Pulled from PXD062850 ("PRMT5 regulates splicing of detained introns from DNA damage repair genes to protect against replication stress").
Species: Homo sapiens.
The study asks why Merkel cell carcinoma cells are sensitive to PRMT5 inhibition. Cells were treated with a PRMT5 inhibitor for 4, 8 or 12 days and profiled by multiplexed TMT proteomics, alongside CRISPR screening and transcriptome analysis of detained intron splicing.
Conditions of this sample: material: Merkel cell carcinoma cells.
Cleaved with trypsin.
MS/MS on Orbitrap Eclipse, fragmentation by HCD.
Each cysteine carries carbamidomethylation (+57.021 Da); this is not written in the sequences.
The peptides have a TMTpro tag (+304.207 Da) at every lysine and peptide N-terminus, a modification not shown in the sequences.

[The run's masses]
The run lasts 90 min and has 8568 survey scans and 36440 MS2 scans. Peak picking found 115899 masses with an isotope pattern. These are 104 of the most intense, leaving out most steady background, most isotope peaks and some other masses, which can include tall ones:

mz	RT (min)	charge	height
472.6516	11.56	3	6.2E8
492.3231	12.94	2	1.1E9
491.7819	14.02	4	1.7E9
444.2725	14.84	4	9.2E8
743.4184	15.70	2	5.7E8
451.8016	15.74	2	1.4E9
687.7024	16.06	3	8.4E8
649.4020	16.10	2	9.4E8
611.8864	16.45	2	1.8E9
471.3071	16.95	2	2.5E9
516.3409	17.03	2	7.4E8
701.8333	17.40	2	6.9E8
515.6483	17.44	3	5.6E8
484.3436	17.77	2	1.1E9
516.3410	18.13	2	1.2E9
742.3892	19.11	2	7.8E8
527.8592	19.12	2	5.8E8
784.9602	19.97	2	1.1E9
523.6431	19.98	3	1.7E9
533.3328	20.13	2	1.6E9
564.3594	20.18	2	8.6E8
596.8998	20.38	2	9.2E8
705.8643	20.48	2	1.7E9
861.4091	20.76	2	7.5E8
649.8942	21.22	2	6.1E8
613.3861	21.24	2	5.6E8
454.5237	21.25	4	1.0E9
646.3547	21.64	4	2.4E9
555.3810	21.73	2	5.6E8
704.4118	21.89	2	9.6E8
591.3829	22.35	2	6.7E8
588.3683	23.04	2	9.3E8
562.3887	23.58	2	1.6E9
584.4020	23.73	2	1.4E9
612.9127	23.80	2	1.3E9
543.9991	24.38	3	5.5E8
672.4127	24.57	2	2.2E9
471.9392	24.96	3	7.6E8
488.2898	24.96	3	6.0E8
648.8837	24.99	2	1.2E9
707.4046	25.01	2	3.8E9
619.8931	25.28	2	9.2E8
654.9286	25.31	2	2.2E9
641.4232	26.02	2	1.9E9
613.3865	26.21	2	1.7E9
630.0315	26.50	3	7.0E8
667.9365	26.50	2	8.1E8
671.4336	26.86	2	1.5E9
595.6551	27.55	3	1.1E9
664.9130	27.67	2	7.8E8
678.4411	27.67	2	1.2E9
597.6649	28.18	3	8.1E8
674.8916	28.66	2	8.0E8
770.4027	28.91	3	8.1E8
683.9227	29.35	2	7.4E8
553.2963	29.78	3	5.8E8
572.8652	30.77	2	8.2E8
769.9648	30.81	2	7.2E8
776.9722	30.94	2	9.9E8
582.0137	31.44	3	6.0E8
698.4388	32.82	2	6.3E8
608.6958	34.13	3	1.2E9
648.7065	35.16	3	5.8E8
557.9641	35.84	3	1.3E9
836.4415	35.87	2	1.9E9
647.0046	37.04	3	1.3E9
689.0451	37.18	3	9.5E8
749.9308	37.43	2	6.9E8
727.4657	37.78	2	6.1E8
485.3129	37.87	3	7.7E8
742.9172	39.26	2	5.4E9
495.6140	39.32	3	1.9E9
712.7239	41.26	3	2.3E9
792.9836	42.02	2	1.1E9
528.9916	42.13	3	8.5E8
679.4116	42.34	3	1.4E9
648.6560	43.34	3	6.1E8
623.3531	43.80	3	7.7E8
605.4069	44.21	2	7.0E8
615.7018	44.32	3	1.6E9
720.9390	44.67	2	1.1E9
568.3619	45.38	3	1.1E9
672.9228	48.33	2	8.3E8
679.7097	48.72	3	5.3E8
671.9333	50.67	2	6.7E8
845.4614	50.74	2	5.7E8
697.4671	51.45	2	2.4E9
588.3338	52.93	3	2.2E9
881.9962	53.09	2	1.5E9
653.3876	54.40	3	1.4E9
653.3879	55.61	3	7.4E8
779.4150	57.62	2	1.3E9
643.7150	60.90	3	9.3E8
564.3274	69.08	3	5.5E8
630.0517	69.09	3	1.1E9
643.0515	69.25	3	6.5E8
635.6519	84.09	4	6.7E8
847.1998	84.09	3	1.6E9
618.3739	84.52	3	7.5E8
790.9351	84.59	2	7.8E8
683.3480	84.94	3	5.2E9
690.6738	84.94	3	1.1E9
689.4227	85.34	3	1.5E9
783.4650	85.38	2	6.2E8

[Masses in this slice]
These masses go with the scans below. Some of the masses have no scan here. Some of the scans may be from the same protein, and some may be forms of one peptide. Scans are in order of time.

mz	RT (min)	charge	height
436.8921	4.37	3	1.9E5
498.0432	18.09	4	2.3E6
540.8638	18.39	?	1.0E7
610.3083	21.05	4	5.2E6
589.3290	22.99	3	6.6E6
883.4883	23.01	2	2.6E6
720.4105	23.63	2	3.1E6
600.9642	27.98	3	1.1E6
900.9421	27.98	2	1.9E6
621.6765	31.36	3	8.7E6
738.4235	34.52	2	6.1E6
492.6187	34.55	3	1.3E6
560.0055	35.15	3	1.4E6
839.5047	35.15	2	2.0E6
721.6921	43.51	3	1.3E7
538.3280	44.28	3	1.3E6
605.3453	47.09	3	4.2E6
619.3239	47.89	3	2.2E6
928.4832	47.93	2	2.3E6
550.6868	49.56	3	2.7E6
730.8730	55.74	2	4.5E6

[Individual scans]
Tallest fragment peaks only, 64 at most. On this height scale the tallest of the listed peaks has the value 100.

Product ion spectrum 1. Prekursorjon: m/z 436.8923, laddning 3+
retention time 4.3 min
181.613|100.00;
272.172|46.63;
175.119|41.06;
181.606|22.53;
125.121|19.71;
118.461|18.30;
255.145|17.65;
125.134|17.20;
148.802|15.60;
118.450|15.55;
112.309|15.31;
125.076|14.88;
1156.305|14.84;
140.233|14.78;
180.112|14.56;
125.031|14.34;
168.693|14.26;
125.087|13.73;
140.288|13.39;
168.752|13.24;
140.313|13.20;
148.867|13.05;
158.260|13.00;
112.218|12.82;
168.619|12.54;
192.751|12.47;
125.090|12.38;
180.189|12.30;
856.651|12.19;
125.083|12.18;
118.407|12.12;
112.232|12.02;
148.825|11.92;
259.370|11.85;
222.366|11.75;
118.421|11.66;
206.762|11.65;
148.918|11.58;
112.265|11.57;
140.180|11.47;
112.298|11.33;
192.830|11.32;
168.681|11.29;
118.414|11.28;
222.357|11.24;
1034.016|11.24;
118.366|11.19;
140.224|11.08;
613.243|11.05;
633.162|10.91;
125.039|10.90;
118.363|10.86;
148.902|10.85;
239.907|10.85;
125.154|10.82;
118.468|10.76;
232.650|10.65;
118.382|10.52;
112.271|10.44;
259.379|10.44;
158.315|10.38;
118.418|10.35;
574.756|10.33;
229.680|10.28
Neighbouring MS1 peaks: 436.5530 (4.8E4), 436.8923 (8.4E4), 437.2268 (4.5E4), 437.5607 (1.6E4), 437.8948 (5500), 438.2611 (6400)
First choice: not identified

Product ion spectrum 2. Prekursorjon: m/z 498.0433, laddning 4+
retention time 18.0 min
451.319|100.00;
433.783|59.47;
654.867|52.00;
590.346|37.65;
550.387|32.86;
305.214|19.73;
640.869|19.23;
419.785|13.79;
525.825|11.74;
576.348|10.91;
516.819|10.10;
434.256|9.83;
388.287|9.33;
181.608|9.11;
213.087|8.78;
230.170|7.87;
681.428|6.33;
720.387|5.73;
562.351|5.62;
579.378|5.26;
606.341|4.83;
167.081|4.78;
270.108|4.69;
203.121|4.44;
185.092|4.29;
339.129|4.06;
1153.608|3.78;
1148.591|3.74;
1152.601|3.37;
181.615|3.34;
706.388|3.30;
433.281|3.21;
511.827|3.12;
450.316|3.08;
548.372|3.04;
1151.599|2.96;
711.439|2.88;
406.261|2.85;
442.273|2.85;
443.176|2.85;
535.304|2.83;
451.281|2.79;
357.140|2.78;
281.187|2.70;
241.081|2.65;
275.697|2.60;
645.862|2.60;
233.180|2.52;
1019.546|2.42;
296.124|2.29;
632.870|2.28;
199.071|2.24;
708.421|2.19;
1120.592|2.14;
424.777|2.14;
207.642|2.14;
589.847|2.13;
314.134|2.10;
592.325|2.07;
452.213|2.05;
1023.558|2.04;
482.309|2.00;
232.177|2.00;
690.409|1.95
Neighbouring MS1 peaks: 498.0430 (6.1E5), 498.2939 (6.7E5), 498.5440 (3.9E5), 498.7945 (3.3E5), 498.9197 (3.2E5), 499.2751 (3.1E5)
First choice: EKPSEEMVK
Conf.: 99%
Competing matches: none
Source protein: Integrator complex subunit 3 (INTS3, Q68E01)
Fragment assignments: int(PS-H2O) 167.081 | int(PS) 185.092 | y2²⁺ 275.697 | int(PSE-H2O) 296.124 | whole tag 305.214 | int(PSE) 314.134 | a1 406.261 | b2-H2O²⁺ 424.777 | b2²⁺ 433.783 | b1 434.256 | int(PSEE) 443.176 | y1 451.319 | b3²⁺ 482.309 | b4-H2O²⁺ 516.819 | b4²⁺ 525.825 | y2 550.387 | b5²⁺ 590.346 | b6-H2O²⁺ 645.862 | b6²⁺ 654.867 | y3 681.428 | b7²⁺ 720.387

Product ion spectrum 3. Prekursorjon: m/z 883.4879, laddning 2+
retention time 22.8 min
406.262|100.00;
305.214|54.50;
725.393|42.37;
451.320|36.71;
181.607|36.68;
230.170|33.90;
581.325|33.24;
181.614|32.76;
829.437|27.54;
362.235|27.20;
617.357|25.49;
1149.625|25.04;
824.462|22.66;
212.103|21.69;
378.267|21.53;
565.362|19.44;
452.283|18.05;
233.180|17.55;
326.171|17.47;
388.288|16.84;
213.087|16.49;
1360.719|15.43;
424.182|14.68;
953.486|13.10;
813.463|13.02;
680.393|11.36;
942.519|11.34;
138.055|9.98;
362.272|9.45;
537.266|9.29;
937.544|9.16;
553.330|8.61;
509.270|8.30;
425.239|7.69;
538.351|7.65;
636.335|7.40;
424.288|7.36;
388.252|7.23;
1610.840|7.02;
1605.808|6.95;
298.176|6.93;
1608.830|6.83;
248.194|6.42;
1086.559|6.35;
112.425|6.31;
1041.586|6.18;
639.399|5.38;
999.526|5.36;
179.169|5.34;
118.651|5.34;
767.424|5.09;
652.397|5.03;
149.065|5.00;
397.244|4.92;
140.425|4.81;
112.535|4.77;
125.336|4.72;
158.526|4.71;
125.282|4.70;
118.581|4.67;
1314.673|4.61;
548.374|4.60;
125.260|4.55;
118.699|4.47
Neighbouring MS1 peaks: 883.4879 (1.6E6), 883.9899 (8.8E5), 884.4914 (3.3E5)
First choice: TPNPDIVCNK
Conf.: 90%
Competing matches: none
Source protein: Mitochondrial tRNA-specific 2-thiouridylase 1 (TRMU, O75648)
Fragment assignments: whole tag 305.214 | int(PDI) 326.171 | a1 378.267 | b1 406.262 | int(PNPD) 424.182 | int(PDIV) 425.239 | y1 451.320 | int(PNPDI) 537.266 | y2 565.362 | b3 617.357 | int(PNPDIV) 636.335 | y3 725.393 | y4 824.462 | b5 829.437 | y5 937.544 | b6 942.519 | b7 1041.586 | y7 1149.625 | y9 1360.719

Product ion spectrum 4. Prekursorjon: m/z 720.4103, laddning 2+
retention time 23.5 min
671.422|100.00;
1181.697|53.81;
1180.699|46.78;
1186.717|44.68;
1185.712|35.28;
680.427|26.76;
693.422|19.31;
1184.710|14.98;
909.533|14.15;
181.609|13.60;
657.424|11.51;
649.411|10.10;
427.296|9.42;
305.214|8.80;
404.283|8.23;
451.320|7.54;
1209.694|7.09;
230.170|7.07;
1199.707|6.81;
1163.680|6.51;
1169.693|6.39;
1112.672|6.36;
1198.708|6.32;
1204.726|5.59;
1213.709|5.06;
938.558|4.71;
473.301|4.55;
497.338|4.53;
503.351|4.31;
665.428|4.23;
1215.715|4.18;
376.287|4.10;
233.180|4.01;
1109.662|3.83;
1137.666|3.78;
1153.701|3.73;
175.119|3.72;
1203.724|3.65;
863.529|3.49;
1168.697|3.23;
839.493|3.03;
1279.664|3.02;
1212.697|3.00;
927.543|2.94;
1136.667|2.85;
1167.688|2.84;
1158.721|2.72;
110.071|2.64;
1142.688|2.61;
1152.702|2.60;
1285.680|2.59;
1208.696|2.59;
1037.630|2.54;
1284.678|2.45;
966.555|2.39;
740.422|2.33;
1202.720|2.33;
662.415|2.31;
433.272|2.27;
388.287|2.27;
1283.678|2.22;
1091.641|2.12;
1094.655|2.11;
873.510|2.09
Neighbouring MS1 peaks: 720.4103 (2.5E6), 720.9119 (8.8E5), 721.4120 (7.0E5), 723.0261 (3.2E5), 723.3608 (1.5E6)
First choice: not identified

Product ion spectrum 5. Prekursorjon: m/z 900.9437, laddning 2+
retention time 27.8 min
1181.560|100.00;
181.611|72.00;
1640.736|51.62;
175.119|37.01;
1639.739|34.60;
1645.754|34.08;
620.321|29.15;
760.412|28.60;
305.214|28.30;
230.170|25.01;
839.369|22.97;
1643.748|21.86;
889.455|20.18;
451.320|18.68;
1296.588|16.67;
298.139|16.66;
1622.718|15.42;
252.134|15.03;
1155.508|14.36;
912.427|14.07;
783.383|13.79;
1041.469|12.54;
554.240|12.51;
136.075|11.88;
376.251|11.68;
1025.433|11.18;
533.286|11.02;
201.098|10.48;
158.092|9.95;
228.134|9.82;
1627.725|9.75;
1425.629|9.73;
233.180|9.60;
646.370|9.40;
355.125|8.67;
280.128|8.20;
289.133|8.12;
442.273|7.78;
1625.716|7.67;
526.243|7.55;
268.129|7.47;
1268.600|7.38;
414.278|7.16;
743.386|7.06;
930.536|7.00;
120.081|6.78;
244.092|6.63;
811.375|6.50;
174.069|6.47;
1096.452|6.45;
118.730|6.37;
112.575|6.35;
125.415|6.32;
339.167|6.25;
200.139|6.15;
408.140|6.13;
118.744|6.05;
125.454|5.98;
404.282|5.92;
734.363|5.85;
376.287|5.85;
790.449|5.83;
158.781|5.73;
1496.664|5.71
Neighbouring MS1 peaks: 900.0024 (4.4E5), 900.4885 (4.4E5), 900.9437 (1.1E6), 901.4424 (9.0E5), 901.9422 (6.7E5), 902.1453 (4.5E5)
First choice: AEDYEENLQVMR
Conf.: 99%
Competing matches: none
Source protein: Kinesin-like protein KIF23 (KIF23, Q02241)
Fragment assignments: immonium Y 136.075 | y1-NH3 158.092 | y1 175.119 | y2-NH3 289.133 | whole tag 305.214 | b1 376.251 | int(EDY) 408.140 | y4 533.286 | b3 620.321 | y5 646.370 | y6-NH3 743.386 | y6 760.412 | b4 783.383 | y7 889.455 | b5 912.427 | b6 1041.469 | b7 1155.508 | y9 1181.560 | b8 1268.600 | y10 1296.588 | y11 1425.629

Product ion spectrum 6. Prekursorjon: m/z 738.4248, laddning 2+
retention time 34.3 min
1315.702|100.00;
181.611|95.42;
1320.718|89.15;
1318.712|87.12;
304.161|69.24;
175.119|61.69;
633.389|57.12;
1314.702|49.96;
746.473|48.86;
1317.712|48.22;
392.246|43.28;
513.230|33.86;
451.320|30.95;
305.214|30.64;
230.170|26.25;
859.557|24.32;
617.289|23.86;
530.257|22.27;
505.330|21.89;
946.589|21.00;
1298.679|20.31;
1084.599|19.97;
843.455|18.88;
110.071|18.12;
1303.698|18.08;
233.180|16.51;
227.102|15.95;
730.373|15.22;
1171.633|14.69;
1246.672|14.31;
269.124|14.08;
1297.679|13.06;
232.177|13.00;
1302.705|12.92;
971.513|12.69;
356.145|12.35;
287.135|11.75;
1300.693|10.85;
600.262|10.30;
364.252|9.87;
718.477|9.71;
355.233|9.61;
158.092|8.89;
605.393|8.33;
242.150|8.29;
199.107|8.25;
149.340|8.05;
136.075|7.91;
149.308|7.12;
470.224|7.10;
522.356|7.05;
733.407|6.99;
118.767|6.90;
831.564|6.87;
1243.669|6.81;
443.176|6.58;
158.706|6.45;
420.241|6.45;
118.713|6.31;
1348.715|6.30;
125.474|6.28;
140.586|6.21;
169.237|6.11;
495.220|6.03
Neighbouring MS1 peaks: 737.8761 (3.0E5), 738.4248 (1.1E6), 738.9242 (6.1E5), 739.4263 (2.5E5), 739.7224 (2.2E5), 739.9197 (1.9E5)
First choice: SLQLLSPEER
Conf.: 99%
Competing matches: none
Source protein: Adenylyltransferase and sulfurtransferase MOCS3 (MOCS3, O95396)
Fragment assignments: y1-NH3 158.092 | y1 175.119 | y2-NH3 287.135 | y2 304.161 | whole tag 305.214 | int(LQL) 355.233 | int(PEE) 356.145 | a1 364.252 | b1 392.246 | int(SPEE) 443.176 | b2 505.330 | y4-NH3 513.230 | y4 530.257 | y5-NH3 600.262 | a3 605.393 | y5 617.289 | b3 633.389 | a4 718.477 | y6 730.373 | b4 746.473 | a5 831.564 | y7 843.455 | b5 859.557 | b6 946.589 | y8 971.513 | y9 1084.599

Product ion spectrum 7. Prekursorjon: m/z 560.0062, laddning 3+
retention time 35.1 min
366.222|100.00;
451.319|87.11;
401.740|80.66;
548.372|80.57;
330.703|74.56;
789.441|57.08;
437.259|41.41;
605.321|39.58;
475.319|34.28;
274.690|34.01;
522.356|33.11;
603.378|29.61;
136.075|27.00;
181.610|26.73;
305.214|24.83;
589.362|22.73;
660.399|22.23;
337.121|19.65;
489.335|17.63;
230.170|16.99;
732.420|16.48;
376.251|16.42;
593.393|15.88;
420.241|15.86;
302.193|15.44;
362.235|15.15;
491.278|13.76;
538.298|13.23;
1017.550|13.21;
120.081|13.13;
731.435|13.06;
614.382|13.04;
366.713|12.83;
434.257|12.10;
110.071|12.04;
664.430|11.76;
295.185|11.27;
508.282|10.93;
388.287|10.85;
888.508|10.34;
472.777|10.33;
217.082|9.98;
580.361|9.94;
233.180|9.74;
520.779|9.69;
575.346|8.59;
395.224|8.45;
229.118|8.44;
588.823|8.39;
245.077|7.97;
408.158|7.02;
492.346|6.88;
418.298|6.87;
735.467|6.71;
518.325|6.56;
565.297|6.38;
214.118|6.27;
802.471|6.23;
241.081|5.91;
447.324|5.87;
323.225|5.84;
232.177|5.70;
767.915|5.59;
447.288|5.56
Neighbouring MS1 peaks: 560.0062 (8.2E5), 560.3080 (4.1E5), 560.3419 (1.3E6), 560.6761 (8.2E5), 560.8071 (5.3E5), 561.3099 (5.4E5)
First choice: GLQEGVELPK
Conf.: 99%
Competing matches: none
Source protein: NF-kappa-B inhibitor-interacting Ras-like protein 1 (NKIRAS1, Q9NYS0)
Fragment assignments: y2²⁺ 274.690 | whole tag 305.214 | b1 362.235 | a2 447.324 | y1 451.319 | b2 475.319 | y2 548.372 | b3 603.378 | b4 732.420 | b5 789.441 | b6 888.508 | b7 1017.550

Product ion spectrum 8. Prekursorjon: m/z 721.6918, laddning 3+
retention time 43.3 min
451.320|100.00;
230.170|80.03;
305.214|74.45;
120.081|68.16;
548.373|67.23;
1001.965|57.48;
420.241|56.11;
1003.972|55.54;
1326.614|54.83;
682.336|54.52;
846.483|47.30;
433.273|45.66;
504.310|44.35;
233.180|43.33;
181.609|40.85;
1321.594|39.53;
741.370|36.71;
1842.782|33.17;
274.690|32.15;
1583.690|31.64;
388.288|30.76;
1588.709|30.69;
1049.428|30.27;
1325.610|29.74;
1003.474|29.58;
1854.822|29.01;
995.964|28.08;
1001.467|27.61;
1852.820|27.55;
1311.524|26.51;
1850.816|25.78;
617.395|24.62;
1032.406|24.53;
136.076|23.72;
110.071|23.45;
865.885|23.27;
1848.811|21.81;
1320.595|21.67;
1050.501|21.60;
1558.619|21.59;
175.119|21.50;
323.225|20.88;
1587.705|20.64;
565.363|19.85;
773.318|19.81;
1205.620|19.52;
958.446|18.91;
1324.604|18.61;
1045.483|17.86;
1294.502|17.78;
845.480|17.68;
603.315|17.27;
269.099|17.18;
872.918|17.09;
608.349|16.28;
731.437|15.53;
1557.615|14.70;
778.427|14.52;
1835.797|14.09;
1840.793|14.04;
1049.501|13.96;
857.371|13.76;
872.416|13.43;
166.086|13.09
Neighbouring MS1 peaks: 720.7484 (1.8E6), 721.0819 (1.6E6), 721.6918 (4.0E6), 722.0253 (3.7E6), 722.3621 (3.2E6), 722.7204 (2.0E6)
First choice: no confident match

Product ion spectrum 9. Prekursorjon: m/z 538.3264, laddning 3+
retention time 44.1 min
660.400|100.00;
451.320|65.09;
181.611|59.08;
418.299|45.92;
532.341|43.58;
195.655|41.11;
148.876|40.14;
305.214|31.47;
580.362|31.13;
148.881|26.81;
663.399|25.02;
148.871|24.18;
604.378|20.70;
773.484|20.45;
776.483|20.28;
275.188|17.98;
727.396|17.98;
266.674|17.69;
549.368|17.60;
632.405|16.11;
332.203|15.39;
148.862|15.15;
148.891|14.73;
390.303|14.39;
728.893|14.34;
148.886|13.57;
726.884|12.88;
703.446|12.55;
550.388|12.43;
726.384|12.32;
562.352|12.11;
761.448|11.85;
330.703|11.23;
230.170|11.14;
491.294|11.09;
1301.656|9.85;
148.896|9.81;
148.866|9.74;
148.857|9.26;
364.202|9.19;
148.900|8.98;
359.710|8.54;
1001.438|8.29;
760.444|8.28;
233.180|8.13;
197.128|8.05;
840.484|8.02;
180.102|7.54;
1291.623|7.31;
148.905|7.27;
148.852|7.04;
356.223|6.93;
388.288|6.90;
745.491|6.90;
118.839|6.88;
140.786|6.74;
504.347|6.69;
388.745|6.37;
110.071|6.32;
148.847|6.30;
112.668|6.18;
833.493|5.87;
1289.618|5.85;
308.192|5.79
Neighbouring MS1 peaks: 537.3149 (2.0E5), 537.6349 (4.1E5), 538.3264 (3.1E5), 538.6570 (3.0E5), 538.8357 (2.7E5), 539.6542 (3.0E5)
First choice: INQILM[Oxidation]EK
Conf.: 99%
Competing matches: none
Source protein: Integrator complex subunit 3 (INTS3, Q68E01)
Fragment assignments: whole tag 305.214 | y3-CH4SO²⁺ 332.203 | y3²⁺ 364.202 | a1 390.303 | b1 418.299 | y1 451.320 | a2 504.347 | b2 532.341 | y2-H2O 562.352 | y2 580.362 | a3 632.405 | b3 660.400 | y3-CH4SO 663.399 | y3 727.396 | a4 745.491 | b4 773.484 | y4-CH4SO 776.483 | y4 840.484

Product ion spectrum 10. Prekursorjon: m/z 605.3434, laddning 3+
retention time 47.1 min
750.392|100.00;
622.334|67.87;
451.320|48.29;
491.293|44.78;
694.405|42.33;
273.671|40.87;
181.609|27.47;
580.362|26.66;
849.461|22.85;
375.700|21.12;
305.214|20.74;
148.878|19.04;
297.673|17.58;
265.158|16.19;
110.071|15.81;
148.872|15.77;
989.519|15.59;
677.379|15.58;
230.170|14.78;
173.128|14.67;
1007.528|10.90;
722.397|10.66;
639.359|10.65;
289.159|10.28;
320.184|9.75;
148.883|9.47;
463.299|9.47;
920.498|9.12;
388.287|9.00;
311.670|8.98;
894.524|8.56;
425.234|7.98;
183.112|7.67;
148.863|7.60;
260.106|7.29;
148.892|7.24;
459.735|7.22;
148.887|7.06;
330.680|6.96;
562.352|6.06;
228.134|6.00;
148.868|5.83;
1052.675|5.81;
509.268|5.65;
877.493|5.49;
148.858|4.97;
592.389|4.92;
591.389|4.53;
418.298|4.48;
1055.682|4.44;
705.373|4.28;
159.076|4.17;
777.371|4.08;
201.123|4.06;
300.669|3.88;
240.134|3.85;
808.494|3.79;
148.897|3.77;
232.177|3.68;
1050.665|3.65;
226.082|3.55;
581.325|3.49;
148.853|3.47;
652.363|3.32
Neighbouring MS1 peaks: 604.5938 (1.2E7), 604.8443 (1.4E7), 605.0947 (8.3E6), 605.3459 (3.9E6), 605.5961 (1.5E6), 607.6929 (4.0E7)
First choice: WMQVASLNEK
Conf.: 99%
Competing matches: none
Source protein: Kelch-like protein 9 (KLHL9, Q9P2J3) (or a close relative)
Fragment assignments: int(AS) 159.076 | int(SL-CO) 173.128 | int(SL-H2O) 183.112 | int(SL) 201.123 | int(QV) 228.134 | int(MQ) 260.106 | whole tag 305.214 | y1 451.320 | a1 463.299 | b1 491.293 | y2-H2O 562.352 | y2 580.362 | b2 622.334 | y3-NH3 677.379 | y3 694.405 | a3 722.397 | b3 750.392 | b4 849.461 | y5-NH3 877.493 | y5 894.524 | b5 920.498 | b6-H2O 989.519 | b6 1007.528

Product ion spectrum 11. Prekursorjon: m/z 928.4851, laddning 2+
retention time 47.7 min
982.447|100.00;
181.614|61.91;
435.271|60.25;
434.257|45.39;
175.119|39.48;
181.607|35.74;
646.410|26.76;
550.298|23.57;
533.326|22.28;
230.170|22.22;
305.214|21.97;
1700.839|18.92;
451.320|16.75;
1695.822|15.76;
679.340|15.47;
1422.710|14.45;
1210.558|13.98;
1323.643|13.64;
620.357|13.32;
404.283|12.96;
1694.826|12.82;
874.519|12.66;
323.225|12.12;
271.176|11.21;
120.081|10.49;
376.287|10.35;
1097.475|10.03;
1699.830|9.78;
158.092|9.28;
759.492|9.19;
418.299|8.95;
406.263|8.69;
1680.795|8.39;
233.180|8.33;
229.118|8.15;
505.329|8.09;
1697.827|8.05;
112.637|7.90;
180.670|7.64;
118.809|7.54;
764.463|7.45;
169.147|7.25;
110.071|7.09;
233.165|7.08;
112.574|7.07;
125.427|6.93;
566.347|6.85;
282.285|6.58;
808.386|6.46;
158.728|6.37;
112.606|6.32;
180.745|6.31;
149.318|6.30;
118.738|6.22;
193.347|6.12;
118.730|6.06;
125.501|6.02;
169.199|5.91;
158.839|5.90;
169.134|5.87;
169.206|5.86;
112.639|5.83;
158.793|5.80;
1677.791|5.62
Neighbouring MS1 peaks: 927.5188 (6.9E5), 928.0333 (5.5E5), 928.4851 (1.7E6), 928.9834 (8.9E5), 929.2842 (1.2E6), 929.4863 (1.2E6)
First choice: EVILDSSEEDFIR
Conf.: 99%
Competing matches: none
Source protein: 1-phosphatidylinositol 3-phosphate 5-kinase (PIKFYVE, Q9Y2I7)
Fragment assignments: immonium F 120.081 | y1-NH3 158.092 | y1 175.119 | int(LD) 229.118 | y2-NH3 271.176 | whole tag 305.214 | a1 406.263 | b1 434.257 | y3 435.271 | a2 505.329 | b2 533.326 | y4 550.298 | b3 646.410 | y5 679.340 | b4 759.492 | y6 808.386 | b5 874.519 | y8 982.447 | y9 1097.475 | y10 1210.558 | y11 1323.643 | y12 1422.710

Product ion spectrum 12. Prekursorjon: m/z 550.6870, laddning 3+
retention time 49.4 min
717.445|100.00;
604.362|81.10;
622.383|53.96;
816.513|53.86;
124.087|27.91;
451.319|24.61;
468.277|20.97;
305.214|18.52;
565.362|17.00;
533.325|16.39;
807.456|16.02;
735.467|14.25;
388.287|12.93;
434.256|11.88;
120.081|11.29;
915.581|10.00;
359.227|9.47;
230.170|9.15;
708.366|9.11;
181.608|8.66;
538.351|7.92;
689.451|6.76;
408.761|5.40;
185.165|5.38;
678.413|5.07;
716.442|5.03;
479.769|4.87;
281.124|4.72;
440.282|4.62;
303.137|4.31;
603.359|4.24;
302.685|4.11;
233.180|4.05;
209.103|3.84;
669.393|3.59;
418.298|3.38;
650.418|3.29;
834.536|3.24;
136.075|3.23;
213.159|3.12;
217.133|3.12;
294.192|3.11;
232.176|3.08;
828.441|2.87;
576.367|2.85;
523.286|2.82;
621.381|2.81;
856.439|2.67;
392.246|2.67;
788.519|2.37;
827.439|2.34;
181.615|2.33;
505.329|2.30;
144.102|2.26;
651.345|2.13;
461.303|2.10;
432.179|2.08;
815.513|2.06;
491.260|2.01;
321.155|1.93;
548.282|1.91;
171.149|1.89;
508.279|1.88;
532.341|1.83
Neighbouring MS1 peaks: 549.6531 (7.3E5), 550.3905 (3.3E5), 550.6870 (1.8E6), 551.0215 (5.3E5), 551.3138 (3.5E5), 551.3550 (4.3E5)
First choice: EVAIVVLGNK
Conf.: 99%
Competing matches: none
Source protein: NF-kappa-B inhibitor-interacting Ras-like protein 1 (NKIRAS1, Q9NYS0)
Fragment assignments: int(IV-CO) 185.165 | int(IV) 213.159 | whole tag 305.214 | b1 434.256 | y1 451.319 | a2 505.329 | b2 533.325 | y2 565.362 | a3 576.367 | b3 604.362 | y3 622.383 | a4 689.451 | b4 717.445 | y4 735.467 | a5 788.519 | b5 816.513 | y5 834.536 | b6 915.581

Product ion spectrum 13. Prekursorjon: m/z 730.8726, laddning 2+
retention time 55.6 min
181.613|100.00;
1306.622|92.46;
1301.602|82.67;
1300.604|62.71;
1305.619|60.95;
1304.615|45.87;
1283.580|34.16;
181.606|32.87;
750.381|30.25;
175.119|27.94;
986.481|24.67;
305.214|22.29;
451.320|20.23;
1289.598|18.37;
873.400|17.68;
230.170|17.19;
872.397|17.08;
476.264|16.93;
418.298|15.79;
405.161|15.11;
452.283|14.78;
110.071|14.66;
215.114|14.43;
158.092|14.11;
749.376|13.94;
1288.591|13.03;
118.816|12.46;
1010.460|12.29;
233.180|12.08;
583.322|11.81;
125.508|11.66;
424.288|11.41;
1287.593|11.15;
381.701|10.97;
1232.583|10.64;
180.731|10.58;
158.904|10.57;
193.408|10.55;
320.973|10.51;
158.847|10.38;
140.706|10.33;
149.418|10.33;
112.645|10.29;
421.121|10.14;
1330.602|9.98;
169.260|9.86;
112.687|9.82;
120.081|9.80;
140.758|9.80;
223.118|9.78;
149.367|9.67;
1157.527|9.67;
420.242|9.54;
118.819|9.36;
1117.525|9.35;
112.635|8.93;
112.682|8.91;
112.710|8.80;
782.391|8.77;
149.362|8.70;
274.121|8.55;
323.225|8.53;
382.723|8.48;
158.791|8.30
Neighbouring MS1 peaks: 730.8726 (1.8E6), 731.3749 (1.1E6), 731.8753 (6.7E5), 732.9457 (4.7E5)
First choice: FMECLMIGR
Conf.: 90%
Competing matches: none
Source protein: Integrator complex subunit 3 (INTS3, Q68E01)
Fragment assignments: immonium F 120.081 | y1-NH3 158.092 | y1 175.119 | y2-NH3 215.114 | whole tag 305.214 | a1 424.288 | b1 452.283 | y4 476.264 | b2 583.322 | y6 749.376 | b4 872.397 | b4 13C 873.400

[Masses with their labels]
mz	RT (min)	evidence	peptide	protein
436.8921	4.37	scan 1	unassigned	-
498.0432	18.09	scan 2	EKPSEEMVK	INTS3
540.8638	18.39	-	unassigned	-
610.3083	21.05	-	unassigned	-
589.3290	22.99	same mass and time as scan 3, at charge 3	TPNPDIVCNK	TRMU
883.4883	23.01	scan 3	TPNPDIVCNK	TRMU
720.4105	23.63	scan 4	unassigned	-
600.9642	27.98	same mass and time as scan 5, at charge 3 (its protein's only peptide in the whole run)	AEDYEENLQVMR	KIF23 (rests on one peptide)
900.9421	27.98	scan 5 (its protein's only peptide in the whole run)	AEDYEENLQVMR	KIF23 (rests on one peptide)
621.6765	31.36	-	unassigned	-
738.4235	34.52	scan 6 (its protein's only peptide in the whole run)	SLQLLSPEER	MOCS3 (rests on one peptide)
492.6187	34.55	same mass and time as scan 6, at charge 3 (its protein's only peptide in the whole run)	SLQLLSPEER	MOCS3 (rests on one peptide)
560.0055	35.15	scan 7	GLQEGVELPK	NKIRAS1
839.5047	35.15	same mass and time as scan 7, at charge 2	GLQEGVELPK	NKIRAS1
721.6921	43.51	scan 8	unassigned	-
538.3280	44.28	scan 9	INQILM[Oxidation]EK	INTS3
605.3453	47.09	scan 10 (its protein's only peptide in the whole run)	WMQVASLNEK	KLHL9 (or a close relative) (rests on one peptide)
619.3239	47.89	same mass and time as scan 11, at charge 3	EVILDSSEEDFIR	PIKFYVE
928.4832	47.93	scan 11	EVILDSSEEDFIR	PIKFYVE
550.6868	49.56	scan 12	EVAIVVLGNK	NKIRAS1
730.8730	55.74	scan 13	FMECLMIGR	INTS3

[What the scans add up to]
- Scans 2, 9 and 13: 3 peptides of Integrator complex subunit 3 (INTS3, Q68E01). These scans cover residues 126-133, 245-253 and 851-859 of its 1043 residues.
- Scans 7 and 12: 2 peptides of NF-kappa-B inhibitor-interacting Ras-like protein 1 (NKIRAS1, Q9NYS0). These scans cover residues 64-73 and 112-121 of its 192 residues.